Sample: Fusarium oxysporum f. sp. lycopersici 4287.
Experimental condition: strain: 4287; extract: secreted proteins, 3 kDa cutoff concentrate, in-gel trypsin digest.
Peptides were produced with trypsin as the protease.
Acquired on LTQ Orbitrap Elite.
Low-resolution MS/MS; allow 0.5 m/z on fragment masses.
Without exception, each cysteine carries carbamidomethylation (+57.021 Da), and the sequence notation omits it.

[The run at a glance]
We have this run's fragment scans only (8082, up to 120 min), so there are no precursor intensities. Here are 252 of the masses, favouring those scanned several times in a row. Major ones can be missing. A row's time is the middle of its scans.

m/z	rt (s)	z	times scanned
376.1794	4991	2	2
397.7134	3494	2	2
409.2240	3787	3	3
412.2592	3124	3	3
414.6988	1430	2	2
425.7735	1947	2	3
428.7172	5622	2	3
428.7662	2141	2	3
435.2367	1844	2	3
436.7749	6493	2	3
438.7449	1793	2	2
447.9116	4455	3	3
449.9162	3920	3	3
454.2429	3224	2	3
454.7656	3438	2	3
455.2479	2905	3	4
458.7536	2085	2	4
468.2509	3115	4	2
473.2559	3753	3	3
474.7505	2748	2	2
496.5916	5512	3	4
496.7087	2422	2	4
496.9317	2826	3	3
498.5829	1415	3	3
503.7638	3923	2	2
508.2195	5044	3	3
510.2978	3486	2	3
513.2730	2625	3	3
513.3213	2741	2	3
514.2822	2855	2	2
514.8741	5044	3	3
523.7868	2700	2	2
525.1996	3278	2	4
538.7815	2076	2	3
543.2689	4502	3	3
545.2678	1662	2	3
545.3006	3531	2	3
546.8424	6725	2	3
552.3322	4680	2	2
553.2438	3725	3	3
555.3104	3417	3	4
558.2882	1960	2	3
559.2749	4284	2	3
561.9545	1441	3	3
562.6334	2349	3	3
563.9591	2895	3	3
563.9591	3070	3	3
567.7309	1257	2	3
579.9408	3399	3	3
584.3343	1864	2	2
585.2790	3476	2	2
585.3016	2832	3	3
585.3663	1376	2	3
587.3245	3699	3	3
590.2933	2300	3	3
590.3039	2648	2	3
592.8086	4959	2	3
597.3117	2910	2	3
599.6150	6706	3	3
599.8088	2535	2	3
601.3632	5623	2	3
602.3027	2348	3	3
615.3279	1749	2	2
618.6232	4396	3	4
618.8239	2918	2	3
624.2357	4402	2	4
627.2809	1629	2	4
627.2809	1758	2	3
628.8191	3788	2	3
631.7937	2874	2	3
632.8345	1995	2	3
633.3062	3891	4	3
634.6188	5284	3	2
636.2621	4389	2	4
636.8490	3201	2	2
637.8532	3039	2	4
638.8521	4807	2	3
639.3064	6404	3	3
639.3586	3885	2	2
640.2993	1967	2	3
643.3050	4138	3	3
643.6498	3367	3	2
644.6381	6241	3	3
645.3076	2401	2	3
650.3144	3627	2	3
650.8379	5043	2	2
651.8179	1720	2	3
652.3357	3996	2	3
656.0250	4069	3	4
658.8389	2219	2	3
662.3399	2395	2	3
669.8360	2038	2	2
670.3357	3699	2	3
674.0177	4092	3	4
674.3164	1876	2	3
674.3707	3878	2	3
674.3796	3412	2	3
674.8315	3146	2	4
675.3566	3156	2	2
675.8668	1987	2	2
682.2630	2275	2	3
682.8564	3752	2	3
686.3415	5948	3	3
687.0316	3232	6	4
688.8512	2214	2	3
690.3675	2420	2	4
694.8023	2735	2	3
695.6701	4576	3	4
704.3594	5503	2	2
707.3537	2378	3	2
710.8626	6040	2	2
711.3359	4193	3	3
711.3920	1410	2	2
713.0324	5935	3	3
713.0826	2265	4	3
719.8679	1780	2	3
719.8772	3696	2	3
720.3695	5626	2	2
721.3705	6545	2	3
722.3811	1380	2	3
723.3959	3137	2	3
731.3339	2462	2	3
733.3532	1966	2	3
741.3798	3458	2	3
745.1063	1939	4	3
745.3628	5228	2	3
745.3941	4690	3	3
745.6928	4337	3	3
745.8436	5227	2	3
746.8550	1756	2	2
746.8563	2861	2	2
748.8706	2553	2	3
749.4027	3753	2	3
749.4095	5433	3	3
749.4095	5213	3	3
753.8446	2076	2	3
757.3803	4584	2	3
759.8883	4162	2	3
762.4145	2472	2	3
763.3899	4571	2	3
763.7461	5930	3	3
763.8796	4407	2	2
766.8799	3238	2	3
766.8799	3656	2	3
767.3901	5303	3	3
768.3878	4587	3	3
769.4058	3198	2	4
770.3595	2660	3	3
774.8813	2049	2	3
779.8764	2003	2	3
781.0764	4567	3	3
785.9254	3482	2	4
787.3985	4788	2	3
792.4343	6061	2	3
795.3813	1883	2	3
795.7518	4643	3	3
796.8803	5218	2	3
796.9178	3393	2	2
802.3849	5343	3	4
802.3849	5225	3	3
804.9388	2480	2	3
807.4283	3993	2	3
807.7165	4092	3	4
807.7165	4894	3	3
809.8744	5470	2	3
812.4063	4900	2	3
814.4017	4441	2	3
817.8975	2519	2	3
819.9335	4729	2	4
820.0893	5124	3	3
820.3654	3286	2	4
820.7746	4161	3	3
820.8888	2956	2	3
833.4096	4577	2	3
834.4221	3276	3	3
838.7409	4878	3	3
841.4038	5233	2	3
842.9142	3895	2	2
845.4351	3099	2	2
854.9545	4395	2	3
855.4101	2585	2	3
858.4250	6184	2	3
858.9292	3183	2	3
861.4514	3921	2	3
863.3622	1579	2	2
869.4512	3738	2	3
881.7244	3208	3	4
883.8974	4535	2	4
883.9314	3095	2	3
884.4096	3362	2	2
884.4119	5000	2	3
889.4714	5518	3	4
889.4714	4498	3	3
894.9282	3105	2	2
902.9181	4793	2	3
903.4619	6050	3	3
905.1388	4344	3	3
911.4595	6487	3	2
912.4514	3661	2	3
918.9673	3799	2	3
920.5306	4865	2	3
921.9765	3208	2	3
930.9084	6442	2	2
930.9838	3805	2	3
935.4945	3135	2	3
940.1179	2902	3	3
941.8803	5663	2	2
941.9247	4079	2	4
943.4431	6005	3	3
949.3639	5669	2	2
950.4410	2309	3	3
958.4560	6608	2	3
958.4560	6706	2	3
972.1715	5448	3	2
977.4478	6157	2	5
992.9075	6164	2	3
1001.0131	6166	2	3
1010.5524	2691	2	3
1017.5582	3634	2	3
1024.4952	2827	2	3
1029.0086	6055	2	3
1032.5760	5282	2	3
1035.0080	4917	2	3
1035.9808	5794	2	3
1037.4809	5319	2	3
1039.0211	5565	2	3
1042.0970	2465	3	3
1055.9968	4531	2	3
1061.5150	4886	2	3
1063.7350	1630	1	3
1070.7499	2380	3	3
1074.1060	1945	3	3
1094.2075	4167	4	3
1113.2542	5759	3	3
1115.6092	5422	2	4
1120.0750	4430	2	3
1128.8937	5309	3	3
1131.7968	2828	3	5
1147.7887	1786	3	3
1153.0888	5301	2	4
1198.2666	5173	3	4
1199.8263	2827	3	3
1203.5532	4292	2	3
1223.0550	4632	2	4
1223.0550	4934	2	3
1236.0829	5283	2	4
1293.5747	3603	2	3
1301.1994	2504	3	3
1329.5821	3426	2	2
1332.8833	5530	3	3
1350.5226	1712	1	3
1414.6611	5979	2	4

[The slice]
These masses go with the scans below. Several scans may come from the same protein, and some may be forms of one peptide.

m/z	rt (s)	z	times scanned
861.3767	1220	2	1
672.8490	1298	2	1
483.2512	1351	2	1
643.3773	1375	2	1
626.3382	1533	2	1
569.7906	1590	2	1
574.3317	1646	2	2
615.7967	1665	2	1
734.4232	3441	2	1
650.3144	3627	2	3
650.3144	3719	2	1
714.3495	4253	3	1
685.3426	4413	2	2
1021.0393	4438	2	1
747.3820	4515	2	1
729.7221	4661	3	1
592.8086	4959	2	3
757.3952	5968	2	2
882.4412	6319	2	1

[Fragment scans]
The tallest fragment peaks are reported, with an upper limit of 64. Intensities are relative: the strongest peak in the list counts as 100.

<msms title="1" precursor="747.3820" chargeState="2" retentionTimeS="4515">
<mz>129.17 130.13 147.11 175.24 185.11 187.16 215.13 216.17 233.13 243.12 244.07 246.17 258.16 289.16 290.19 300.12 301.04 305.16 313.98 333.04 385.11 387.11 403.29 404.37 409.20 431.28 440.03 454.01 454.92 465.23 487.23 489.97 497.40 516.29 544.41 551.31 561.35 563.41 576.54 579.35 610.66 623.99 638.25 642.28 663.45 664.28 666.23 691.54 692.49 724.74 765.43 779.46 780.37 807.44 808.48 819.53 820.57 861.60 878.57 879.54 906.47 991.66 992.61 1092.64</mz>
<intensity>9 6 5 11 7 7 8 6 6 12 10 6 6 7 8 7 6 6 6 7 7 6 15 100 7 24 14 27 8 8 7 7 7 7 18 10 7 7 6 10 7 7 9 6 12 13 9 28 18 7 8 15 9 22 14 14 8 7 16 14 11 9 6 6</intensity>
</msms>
Interpretation: IAAFAKWDTSMPR, 0.35; or TSTNFSRPRNTGR, 0.15; or something unlisted, 0.50
Peak labels (top candidate): 175.24 (y1+), 185.11 (b2+), 403.29 (y3+ or b4+)

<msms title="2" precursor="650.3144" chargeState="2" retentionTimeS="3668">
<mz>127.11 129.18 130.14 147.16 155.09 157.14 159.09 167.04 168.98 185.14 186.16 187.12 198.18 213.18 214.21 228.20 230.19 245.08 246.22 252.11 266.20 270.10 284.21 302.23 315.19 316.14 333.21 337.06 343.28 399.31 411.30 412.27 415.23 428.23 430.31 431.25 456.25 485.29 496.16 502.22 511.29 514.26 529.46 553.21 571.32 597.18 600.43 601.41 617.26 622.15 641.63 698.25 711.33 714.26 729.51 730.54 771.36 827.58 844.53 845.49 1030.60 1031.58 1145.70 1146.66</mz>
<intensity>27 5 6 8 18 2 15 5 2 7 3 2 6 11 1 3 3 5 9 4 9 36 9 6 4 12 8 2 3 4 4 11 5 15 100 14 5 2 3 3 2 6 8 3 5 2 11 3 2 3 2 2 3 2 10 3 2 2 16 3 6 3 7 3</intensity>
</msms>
Interpretation: GPDWDEAVPSVK, 0.99
Peak labels: 127.11 (a2+), 129.18 (y1-H2O+), 130.14 (y1-NH3+), 147.16 (y1+), 155.09 (b2+), 159.09 (W immonium), 228.20 (y2-H2O+), 246.22 (y2+), 252.11 (b3-H2O+), 270.10 (b3+), 315.19 (y3-H2O+), 316.14 (y3-NH3+), 333.21 (y3+), 412.27 (y4-H2O+), 428.23 (a4+), 430.31 (y4+), 431.25 (y4+ isotope), 456.25 (b4+), 529.46 (y5+), 553.21 (b5-H2O+), 571.32 (b5+), 600.43 (y6+), 601.41 (y6+ isotope), 729.51 (y7+), 730.54 (y7+ isotope), 771.36 (b7+), 844.53 (y8+), 845.49 (y8+ isotope), 1030.60 (y9+), 1031.58 (y9+ isotope), 1145.70 (y10+), 1146.66 (y10+ isotope)

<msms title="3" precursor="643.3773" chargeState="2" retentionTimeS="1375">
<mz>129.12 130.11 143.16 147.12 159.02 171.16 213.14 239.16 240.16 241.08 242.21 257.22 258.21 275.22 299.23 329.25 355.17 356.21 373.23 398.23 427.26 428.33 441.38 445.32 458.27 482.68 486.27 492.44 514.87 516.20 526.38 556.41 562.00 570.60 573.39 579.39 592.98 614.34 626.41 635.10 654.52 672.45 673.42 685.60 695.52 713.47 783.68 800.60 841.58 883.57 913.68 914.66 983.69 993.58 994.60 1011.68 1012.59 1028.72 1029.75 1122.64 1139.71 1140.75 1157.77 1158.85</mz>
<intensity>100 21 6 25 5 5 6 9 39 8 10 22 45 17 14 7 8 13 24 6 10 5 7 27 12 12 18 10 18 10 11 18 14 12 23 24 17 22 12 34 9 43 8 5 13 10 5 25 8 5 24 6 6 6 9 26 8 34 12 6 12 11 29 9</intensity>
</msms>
Interpretation: KEDLKVQGLQK, 0.99
Peak labels: 129.12 (y1-H2O+), 147.12 (y1+), 240.16 (b2-H2O+), 257.22 (y2-H2O+), 258.21 (b2+), 275.22 (y2+), 355.17 (b3-H2O+), 356.21 (b3-NH3+), 373.23 (b3+), 427.26 (y4-H2O+), 445.32 (y4+), 458.27 (a4+), 486.27 (b4+), 514.87 (y9++), 570.60 (b10++ or y10-H2O++), 573.39 (y5+), 579.39 (y10++), 614.34 (b5+), 672.45 (y6+), 673.42 (y6+ isotope), 685.60 (a6+), 695.52 (b6-H2O+), 713.47 (b6+), 800.60 (y7+), 841.58 (b7+), 913.68 (y8+), 914.66 (y8+ isotope), 983.69 (a9+), 993.58 (b9-H2O+), 994.60 (b9-NH3+), 1011.68 (b9+), 1012.59 (b9+ isotope), 1028.72 (y9+), 1029.75 (y9+ isotope), 1122.64 (b10-NH3+), 1139.71 (b10+), 1140.75 (b10+ isotope), 1157.77 (y10+), 1158.85 (y10+ isotope)

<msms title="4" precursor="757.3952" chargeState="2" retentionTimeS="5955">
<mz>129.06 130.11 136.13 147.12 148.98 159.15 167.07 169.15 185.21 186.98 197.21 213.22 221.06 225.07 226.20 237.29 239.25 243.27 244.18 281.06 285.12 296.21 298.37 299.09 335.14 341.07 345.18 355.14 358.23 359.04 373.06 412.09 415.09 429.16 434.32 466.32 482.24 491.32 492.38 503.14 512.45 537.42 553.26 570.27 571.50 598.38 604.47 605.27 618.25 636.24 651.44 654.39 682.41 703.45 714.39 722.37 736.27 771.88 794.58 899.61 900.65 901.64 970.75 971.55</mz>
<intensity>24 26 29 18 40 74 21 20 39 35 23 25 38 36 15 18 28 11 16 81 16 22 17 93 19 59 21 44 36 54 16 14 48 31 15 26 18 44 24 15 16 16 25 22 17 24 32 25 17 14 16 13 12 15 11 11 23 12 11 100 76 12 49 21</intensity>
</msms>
Interpretation: DAGNWAPVVLGVGMK, 0.99
Peak labels: 130.11 (y1-NH3+), 147.12 (y1+), 169.15 (b2-H2O+), 244.18 (b3+), 335.14 (y3+), 358.23 (b4+), 434.32 (y4+), 491.32 (y5+), 598.38 (b6-NH3+), 604.47 (y6+), 703.45 (y7+), 899.61 (y9+), 970.75 (y10+)

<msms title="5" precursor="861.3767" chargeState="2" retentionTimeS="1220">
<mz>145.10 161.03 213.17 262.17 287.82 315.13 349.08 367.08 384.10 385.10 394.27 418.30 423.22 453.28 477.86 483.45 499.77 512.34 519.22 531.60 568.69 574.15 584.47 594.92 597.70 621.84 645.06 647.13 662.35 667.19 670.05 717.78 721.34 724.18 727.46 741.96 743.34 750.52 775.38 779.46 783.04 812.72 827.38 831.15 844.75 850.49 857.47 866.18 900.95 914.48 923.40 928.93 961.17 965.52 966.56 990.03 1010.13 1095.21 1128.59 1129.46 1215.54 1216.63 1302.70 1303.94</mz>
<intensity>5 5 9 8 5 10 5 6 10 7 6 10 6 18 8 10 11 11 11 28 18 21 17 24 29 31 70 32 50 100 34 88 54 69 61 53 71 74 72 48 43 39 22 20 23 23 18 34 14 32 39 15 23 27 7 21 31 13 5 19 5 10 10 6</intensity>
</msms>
Interpretation: TSGSSSSYSGSSGATGVDK, 0.90
Peak labels: 161.03 (a2+), 262.17 (y2+), 315.13 (b4-H2O+), 418.30 (y4+), 483.45 (y11++), 519.22 (y5+), 647.13 (y7+), 965.52 (y11+), 966.56 (y11+ isotope), 1128.59 (y12+), 1215.54 (y13+), 1302.70 (y14+)

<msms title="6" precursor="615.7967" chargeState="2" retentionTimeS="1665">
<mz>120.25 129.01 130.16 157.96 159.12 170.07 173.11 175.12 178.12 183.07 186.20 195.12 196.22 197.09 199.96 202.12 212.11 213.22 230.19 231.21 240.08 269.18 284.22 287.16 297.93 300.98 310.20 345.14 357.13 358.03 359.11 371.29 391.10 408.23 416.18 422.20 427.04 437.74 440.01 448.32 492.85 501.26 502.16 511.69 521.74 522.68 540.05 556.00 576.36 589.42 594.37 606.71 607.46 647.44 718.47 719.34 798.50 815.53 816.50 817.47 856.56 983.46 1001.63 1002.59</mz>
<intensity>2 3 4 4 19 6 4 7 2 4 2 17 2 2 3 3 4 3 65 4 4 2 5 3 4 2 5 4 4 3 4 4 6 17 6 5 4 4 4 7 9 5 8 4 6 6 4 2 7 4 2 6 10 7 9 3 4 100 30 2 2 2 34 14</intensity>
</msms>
Interpretation: TQWPAAQGSER, 0.99
Peak labels: 159.12 (W immonium), 175.12 (y1+), 202.12 (a2+), 212.11 (b2-H2O+), 230.19 (b2+), 408.23 (y8++), 416.18 (b3+), 448.32 (y4+), 576.36 (y5+), 647.44 (y6+), 718.47 (y7+), 719.34 (y7+ isotope), 798.50 (y8-NH3+), 815.53 (y8+), 816.50 (y8+ isotope), 983.46 (y9-H2O+), 1001.63 (y9+), 1002.59 (y9+ isotope)

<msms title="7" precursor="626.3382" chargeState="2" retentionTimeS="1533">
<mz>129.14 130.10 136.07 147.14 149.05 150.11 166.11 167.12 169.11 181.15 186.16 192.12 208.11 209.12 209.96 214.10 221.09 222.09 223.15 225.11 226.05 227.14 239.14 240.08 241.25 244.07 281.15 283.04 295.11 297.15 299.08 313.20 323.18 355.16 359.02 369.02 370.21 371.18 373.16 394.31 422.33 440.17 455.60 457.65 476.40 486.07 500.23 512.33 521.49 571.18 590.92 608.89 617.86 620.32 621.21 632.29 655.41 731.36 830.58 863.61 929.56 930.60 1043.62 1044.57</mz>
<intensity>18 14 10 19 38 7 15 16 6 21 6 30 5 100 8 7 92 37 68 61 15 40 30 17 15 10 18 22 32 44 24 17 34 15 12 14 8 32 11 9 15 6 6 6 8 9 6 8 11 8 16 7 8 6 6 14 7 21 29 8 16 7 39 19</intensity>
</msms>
Interpretation: AHNVVVNEELK, 0.99
Peak labels: 129.14 (y1-H2O+), 147.14 (y1+), 181.15 (a2+), 209.12 (b2+), 295.11 (a3+), 323.18 (b3+), 394.31 (a4+), 422.33 (b4+), 500.23 (y4-H2O+), 590.92 (y10++), 620.32 (b6+), 632.29 (y5+), 731.36 (y6+), 830.58 (y7+), 863.61 (b8+), 929.56 (y8+), 930.60 (y8+ isotope), 1043.62 (y9+), 1044.57 (y9+ isotope)

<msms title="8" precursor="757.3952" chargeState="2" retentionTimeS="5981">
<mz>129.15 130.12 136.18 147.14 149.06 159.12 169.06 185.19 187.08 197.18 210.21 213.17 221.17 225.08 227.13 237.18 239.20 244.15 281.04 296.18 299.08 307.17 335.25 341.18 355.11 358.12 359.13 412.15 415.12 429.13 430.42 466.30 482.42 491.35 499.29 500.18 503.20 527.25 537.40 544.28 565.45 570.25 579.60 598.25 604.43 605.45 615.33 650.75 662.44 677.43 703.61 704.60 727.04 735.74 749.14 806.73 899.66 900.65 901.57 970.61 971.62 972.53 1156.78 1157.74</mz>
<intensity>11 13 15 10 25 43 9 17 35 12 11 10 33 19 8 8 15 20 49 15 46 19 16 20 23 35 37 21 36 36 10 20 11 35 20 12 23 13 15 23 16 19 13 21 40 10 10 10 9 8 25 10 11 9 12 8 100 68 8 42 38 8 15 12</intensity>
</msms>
Same precursor as scan 4 and at about the same time. Shared peaks include that scan's b4+, y1+, y3+, y5+, y6+, y7+, y9+ and y10+.
Interpretation: DAGNWAPVVLGVGMK, 0.99
Peak labels: 129.15 (y1-H2O+), 130.12 (y1-NH3+), 147.14 (y1+), 169.06 (b2-H2O+), 187.08 (b2+), 244.15 (b3+), 335.25 (y3+), 341.18 (b4-NH3+), 358.12 (b4+), 491.35 (y5+), 527.25 (b5-NH3+), 544.28 (b5+), 598.25 (b6-NH3+), 604.43 (y6+), 605.45 (y6+ isotope), 615.33 (b6+), 703.61 (y7+), 704.60 (y7+ isotope), 899.66 (y9+), 900.65 (y9+ isotope), 970.61 (y10+), 1156.78 (y11+), 1157.74 (y11+ isotope)

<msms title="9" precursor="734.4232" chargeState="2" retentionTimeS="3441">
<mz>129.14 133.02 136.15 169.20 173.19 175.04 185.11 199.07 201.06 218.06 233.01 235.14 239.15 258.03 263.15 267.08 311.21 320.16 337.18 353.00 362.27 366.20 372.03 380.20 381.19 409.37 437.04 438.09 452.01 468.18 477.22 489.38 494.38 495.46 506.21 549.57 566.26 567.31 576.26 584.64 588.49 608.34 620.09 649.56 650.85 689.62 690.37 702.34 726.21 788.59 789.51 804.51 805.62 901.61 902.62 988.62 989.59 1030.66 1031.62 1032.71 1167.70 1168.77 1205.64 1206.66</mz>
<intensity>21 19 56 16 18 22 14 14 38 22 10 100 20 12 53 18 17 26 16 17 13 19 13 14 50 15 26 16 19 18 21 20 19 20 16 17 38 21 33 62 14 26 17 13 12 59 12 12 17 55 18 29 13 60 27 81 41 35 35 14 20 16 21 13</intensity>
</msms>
Interpretation: SLVHEIVLVGGSTR selected as M+1, 0.99
Peak labels: 173.19 (a2+), 175.04 (y1+), 201.06 (b2+), 258.03 (y2-H2O+), 409.37 (a4+), 437.04 (b4+), 477.22 (y5+), 566.26 (b5+), 576.26 (y6+), 584.64 (y11++), 689.62 (y7+), 788.59 (y8+), 789.51 (y8+ isotope), 901.61 (y9+), 902.62 (y9+ isotope), 1030.66 (y10+), 1167.70 (y11+), 1168.77 (y11+ isotope)

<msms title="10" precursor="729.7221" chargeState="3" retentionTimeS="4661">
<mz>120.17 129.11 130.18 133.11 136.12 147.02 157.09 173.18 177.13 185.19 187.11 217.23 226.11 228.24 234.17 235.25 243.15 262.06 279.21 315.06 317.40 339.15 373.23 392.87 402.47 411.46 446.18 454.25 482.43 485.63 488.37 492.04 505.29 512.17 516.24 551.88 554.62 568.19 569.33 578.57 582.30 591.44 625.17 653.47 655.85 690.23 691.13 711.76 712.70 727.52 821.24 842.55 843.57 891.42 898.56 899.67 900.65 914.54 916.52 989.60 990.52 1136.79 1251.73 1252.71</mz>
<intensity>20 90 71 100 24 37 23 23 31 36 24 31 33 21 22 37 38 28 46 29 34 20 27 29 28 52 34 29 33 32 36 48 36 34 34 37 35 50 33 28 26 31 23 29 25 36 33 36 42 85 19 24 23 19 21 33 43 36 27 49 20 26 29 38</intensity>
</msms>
Interpretation: no peptide assigned

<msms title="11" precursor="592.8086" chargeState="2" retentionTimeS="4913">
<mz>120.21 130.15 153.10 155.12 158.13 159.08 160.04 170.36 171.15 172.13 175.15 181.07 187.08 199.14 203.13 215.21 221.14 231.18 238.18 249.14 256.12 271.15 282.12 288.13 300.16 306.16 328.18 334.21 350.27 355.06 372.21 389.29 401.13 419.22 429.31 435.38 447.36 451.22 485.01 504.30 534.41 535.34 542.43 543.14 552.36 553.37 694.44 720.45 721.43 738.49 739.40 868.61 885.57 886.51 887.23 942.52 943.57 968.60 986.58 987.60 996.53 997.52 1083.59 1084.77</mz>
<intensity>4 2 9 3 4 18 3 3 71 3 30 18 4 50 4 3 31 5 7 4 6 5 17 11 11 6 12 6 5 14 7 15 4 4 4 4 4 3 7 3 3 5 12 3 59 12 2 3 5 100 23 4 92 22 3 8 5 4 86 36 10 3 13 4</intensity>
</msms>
Interpretation: TPTFWYTLR, 0.99
Peak labels: 120.21 (F immonium), 158.13 (y1-NH3+), 159.08 (W immonium), 171.15 (a2+), 175.15 (y1+), 181.07 (b2-H2O+), 199.14 (b2+), 271.15 (y2-NH3+), 282.12 (b3-H2O+), 288.13 (y2+), 300.16 (b3+), 372.21 (y3-NH3+), 389.29 (y3+), 419.22 (a4+), 429.31 (b4-H2O+), 447.36 (b4+), 534.41 (y4-H2O+), 535.34 (y4-NH3+), 542.43 (y8++), 552.36 (y4+), 553.37 (y4+ isotope), 720.45 (y5-H2O+), 721.43 (y5-NH3+), 738.49 (y5+), 739.40 (y5+ isotope), 885.57 (y6+), 886.51 (y6+ isotope), 968.60 (y7-H2O+), 986.58 (y7+), 987.60 (y7+ isotope), 1083.59 (y8+), 1084.77 (y8+ isotope)

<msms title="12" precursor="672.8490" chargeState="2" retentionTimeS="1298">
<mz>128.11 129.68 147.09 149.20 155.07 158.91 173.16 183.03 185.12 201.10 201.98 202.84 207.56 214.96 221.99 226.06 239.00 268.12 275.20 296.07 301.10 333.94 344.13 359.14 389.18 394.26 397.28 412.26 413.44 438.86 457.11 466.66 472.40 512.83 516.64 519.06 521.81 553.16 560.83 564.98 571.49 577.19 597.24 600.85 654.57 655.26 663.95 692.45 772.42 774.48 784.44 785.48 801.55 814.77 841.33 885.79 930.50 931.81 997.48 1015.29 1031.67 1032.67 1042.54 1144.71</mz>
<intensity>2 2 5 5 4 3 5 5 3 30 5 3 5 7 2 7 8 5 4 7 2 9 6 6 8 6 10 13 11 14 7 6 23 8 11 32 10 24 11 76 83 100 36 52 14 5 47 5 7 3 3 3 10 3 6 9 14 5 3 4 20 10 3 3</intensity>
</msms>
Interpretation: EAITEFNQHKK, 0.99
Peak labels: 147.09 (y1+), 173.16 (a2+), 183.03 (b2-H2O+), 201.10 (b2+), 275.20 (y2+), 296.07 (b3-H2O+), 394.26 (y3-H2O+), 397.28 (b4-H2O+), 412.26 (y3+), 516.64 (y8++), 654.57 (y5+), 663.95 (precursor-H2O++), 784.44 (y6-NH3+), 801.55 (y6+), 930.50 (y7+), 1031.67 (y8+), 1032.67 (y8+ isotope), 1042.54 (a9+), 1144.71 (y9+)

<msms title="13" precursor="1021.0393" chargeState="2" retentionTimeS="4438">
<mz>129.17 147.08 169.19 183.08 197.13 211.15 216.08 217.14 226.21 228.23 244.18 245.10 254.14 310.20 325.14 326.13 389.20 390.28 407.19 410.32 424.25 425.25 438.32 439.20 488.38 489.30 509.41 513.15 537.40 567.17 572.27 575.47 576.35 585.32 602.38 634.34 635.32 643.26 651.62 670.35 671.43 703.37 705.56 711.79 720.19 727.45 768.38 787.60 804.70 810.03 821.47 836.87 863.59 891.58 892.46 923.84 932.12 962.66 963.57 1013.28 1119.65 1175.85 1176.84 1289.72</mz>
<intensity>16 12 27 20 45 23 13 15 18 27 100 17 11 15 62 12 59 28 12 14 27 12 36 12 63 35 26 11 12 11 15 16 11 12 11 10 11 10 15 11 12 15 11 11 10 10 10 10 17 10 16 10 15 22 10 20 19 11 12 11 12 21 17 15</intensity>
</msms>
Interpretation: VPLNLNTNGVGASTTNPFPK, 0.99
Peak labels: 129.17 (y1-H2O+), 147.08 (y1+), 169.19 (a2+), 197.13 (b2+), 226.21 (y2-H2O+), 244.18 (y2+), 310.20 (b3+), 407.19 (b4-NH3+), 424.25 (b4+), 488.38 (y4+), 509.41 (a5+), 537.40 (b5+), 585.32 (y5-NH3+), 602.38 (y5+), 634.34 (b6-NH3+), 651.62 (b6+), 703.37 (y6+), 804.70 (y7+), 891.58 (y8+), 892.46 (y8+ isotope), 962.66 (y9+), 1175.85 (y12+), 1176.84 (y12+ isotope), 1289.72 (y13+)

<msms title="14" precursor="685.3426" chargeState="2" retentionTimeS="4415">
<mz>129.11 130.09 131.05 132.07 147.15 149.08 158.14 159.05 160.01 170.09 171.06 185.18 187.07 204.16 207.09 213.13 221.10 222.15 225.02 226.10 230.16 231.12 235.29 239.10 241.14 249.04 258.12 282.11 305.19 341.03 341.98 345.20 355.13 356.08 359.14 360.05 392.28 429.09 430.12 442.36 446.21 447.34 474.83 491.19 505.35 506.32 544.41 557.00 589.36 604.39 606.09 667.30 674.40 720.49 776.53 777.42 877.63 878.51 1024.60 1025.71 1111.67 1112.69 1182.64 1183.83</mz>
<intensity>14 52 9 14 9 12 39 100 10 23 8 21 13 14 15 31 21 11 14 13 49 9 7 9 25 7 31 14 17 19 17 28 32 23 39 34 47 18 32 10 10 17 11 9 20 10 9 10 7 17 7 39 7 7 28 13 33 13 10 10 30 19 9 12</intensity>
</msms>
Interpretation: WASFTGDVLSTGK selected as M+1, 0.99
Peak labels: 129.11 (y1-H2O+), 147.15 (y1+), 204.16 (y2+), 230.16 (a2+), 258.12 (b2+), 305.19 (y3+), 345.20 (b3+), 392.28 (y4+), 505.35 (y5+), 604.39 (y6+), 776.53 (y8+), 777.42 (y8+ isotope), 877.63 (y9+), 878.51 (y9+ isotope), 1024.60 (y10+), 1111.67 (y11+), 1112.69 (y11+ isotope), 1182.64 (y12+)

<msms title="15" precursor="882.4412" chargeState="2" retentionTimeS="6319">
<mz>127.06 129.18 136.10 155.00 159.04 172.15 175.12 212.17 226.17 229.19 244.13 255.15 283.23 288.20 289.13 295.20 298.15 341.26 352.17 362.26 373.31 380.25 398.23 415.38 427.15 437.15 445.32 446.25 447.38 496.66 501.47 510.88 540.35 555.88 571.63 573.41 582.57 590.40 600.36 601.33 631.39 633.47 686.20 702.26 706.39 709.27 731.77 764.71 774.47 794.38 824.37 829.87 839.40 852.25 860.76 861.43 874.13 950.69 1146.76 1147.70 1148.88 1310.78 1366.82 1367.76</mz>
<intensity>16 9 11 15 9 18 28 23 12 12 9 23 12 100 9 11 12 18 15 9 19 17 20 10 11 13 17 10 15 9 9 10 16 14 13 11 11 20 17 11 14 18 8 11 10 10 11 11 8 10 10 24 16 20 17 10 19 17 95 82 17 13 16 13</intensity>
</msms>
Interpretation: GPGADGYPVTFIWDIR, 0.99
Peak labels: 127.06 (a2+), 136.10 (Y immonium), 155.00 (b2+), 159.04 (W immonium), 175.12 (y1+), 212.17 (b3+), 255.15 (a4+), 283.23 (b4+), 288.20 (y2+), 380.25 (b5-H2O+), 398.23 (b5+), 427.15 (a6+), 437.15 (b6-H2O+), 590.40 (a7+), 600.36 (b7-H2O+), 702.26 (y5+), 950.69 (y7+), 1146.76 (y9+), 1147.70 (y9+ isotope), 1366.82 (y11+), 1367.76 (y11+ isotope)

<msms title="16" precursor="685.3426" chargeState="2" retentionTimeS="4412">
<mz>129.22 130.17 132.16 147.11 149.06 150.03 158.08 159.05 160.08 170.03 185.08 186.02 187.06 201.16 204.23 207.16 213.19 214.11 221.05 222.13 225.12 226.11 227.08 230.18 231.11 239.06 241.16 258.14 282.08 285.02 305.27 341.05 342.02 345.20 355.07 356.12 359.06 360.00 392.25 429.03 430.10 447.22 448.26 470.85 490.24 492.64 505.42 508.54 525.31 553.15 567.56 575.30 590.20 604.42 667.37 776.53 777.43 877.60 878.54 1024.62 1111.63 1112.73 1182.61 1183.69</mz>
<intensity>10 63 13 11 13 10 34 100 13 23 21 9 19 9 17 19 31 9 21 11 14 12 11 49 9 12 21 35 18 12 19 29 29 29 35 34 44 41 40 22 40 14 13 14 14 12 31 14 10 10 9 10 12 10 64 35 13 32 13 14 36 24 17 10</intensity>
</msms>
Interpretation: WASFTGDVLSTGK selected as M+1, 0.99
Peak labels: 129.22 (y1-H2O+), 130.17 (y1-NH3+), 147.11 (y1+), 204.23 (y2+), 230.18 (a2+), 258.14 (b2+), 305.27 (y3+), 345.20 (b3+), 392.25 (y4+), 505.42 (y5+), 575.30 (b5-H2O+), 604.42 (y6+), 776.53 (y8+), 777.43 (y8+ isotope), 877.60 (y9+), 878.54 (y9+ isotope), 1024.62 (y10+), 1111.63 (y11+), 1112.73 (y11+ isotope), 1182.61 (y12+), 1183.69 (y12+ isotope)

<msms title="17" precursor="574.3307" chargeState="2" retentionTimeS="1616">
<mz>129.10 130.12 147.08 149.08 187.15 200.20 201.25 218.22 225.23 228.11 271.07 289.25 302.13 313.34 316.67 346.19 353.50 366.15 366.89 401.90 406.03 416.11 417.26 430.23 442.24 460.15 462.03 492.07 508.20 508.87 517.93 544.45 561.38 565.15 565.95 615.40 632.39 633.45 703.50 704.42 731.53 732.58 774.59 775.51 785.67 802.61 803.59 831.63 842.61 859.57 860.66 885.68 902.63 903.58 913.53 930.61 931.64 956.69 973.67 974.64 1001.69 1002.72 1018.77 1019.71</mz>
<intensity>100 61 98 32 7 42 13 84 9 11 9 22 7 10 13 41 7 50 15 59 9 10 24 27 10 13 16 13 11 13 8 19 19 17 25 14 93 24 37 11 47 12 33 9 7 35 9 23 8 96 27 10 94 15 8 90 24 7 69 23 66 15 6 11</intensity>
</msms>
Interpretation: RLGYAAVAGAAK, 0.85; or something unlisted, 0.15
Peak labels: 129.10 (a1+ or y1-H2O+), 147.08 (y1+), 200.20 (y2-H2O+), 218.22 (y2+), 289.25 (y3+), 346.19 (y4+), 401.90 (b8++), 417.26 (y5+), 544.45 (b5-NH3+), 561.38 (b5+), 615.40 (b6-NH3+), 632.39 (b6+), 633.45 (b6+ isotope), 731.53 (b7+), 732.58 (b7+ isotope), 785.67 (b8-NH3+), 802.61 (b8+), 803.59 (b8+ isotope), 842.61 (b9-NH3+), 859.57 (b9+), 860.66 (b9+ isotope), 913.53 (b10-NH3+), 930.61 (b10+), 931.64 (b10+ isotope), 1001.69 (b11+), 1002.72 (b11+ isotope)

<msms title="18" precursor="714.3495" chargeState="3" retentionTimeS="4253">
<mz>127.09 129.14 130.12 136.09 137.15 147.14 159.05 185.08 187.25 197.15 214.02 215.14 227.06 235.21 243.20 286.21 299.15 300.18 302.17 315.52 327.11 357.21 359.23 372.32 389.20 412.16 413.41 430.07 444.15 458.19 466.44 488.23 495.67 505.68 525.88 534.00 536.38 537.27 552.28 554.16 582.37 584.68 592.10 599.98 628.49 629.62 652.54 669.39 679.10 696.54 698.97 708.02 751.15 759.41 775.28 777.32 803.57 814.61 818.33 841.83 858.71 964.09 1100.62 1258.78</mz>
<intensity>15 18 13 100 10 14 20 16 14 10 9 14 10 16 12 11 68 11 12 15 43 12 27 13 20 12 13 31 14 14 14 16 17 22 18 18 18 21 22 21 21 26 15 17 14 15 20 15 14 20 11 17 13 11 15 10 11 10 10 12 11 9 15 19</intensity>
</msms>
Interpretation: YYVWDGVGTSAQYYVNKK, 0.99
Peak labels: 136.09 (Y immonium), 147.14 (y1+), 159.05 (W immonium), 299.15 (a2+), 327.11 (b2+), 389.20 (y3+), 488.23 (y4+), 708.02 (y13++), 814.61 (y6+), 818.33 (b14-H2O++), 858.71 (y15++), 1100.62 (y9+), 1258.78 (y11+)

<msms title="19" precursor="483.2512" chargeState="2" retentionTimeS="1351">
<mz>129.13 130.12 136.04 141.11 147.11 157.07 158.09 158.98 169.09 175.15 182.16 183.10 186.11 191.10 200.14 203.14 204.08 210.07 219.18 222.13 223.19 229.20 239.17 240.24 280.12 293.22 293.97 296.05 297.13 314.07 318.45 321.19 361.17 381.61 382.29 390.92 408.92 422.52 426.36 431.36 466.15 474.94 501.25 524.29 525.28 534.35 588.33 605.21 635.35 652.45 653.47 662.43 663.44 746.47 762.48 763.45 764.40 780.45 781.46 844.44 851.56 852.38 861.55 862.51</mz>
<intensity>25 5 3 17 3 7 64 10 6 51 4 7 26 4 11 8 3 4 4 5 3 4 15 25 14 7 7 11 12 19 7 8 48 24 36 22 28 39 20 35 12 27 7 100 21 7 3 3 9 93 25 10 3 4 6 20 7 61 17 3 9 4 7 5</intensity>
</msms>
Interpretation: NAQKYWR, 0.98
Peak labels: 136.04 (Y immonium), 157.07 (y1-H2O+), 158.09 (a2+), 169.09 (b2-NH3+), 175.15 (y1+), 186.11 (b2+), 297.13 (b3-NH3+), 314.07 (b3+), 361.17 (y2+), 390.92 (y5++), 426.36 (y6++), 524.29 (y3+), 525.28 (y3+ isotope), 588.33 (b5-NH3+), 605.21 (b5+), 635.35 (y4-NH3+), 652.45 (y4+), 653.47 (y4+ isotope), 762.48 (y5-H2O+), 763.45 (y5-NH3+ or a6+), 780.45 (y5+), 781.46 (y5+ isotope), 851.56 (y6+), 852.38 (y6+ isotope)

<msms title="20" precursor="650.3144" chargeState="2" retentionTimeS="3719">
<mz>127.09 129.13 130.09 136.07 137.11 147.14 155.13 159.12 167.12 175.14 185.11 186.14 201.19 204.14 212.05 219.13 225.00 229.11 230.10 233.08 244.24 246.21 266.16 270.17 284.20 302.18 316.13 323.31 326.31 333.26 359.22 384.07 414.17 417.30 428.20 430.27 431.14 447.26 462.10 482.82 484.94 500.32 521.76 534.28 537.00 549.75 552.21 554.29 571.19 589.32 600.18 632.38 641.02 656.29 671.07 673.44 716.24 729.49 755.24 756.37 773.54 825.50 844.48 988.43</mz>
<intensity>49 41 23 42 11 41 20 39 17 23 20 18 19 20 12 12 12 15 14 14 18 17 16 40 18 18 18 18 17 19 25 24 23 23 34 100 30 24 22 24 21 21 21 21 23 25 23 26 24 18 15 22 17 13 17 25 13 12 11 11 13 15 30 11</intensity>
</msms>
The same precursor as scan 2. The peaks in common include that scan's b3+, b5+, y1+, y2+, y3+, y4+, y7+ and y8+.
Interpretation: GPDWDEAVPSVK, 0.99
Peak labels: 127.09 (a2+), 129.13 (y1-H2O+), 147.14 (y1+), 155.13 (b2+), 159.12 (W immonium), 246.21 (y2+), 270.17 (b3+), 333.26 (y3+), 428.20 (a4+), 430.27 (y4+), 431.14 (y4+ isotope), 571.19 (b5+), 729.49 (y7+), 844.48 (y8+)

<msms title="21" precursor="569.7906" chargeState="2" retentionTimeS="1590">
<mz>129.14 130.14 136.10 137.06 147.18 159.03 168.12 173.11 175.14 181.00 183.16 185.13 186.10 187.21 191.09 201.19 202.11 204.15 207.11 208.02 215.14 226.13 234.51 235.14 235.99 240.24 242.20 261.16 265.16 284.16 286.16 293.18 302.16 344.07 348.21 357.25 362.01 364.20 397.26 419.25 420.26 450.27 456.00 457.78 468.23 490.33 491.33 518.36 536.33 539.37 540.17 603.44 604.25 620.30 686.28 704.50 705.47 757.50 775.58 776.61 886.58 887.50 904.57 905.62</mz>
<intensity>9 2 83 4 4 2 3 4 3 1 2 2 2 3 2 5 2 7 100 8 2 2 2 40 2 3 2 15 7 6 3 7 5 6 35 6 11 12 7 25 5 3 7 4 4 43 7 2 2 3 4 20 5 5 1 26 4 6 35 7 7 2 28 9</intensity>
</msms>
Interpretation: AYEATIAASGGK, 0.99
Peak labels: 129.14 (y1-H2O+), 136.10 (Y immonium), 147.18 (y1+), 187.21 (y2-NH3+), 204.15 (y2+), 207.11 (a2+), 235.14 (b2+), 261.16 (y3+), 348.21 (y4+), 364.20 (b3+), 419.25 (y5+), 420.26 (y5+ isotope), 490.33 (y6+), 491.33 (y6+ isotope), 603.44 (y7+), 604.25 (y7+ isotope), 704.50 (y8+), 705.47 (y8+ isotope), 757.50 (y9-H2O+), 775.58 (y9+), 776.61 (y9+ isotope), 886.58 (y10-H2O+), 904.57 (y10+), 905.62 (y10+ isotope)

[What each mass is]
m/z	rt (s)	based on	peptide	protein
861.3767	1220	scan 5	TSGSSSSYSGSSGATGVDK	Murein transglycosylase (A0A0J9WFM2)
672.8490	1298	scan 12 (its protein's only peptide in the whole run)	EAITEFNQHKK	Versicolorin B synthase (A0A0J9UJG3) (rests on one peptide)
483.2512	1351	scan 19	NAQKYWR	Glucan endo-1,3-beta-glucosidase eglC (A0A0J9UVY2)
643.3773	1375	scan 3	KEDLKVQGLQK	Malate dehydrogenase (A0A0J9UUE0)
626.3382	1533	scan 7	AHNVVVNEELK	LVIVD repeat-containing protein (A0A0J9UGU2)
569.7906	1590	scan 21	AYEATIAASGGK	Glucan endo-1,3-beta-glucosidase eglC (A0A0J9UVY2)
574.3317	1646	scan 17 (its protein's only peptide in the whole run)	RLGYAAVAGAAK	Chorismate mutase domain-containing protein (A0A2H3TRU4) (rests on one peptide)
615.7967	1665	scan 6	TQWPAAQGSER	Murein transglycosylase (A0A0J9WFM2)
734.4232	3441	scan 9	SLVHEIVLVGGSTR selected as M+1	Hsp70-like protein (A0A0J9U884)
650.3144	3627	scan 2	GPDWDEAVPSVK	Glucan endo-1,3-beta-glucosidase eglC (A0A0J9UVY2)
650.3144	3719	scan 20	GPDWDEAVPSVK	Glucan endo-1,3-beta-glucosidase eglC (A0A0J9UVY2)
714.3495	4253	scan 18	YYVWDGVGTSAQYYVNKK	Murein transglycosylase (A0A0J9WFM2)
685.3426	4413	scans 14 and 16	WASFTGDVLSTGK selected as M+1	Malate dehydrogenase (A0A0J9UUE0)
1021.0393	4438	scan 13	VPLNLNTNGVGASTTNPFPK	Malate dehydrogenase (A0A0J9UUE0)
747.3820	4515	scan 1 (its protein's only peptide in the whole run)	IAAFAKWDTSMPR (only a guess)	N-acetyltransferase domain-containing protein (A0A0J9WPG9), if the peptide is right (rests on one peptide)
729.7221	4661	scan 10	not assigned	-
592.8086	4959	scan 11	TPTFWYTLR	Glucan endo-1,3-beta-glucosidase eglC (A0A0J9UVY2)
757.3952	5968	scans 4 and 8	DAGNWAPVVLGVGMK	Murein transglycosylase (A0A0J9WFM2)
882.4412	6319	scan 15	GPGADGYPVTFIWDIR	LVIVD repeat-containing protein (A0A0J9UGU2)

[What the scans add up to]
- Scans 2, 11, 19, 20 and 21: 4 peptides of Glucan endo-1,3-beta-glucosidase eglC (FOXG_06041, A0A0J9UVY2). These scans cover residues 225-236, 249-267 and 278-286 of its 456 residues.
- Scans 3, 13, 14 and 16: 3 peptides of Malate dehydrogenase (FOXG_05089, A0A0J9UUE0). These scans cover residues 106-149 of its 248 residues.
- Scans 4, 5, 6, 8 and 18: 4 peptides of Murein transglycosylase (FOXG_00030, A0A0J9WFM2). These scans cover residues 152-170, 244-254, 331-348 and 365-379 of its 439 residues.
- Scans 7 and 15: 2 peptides of LVIVD repeat-containing protein (FOXG_02506, A0A0J9UGU2). These scans cover residues 221-231 and 355-370 of its 487 residues.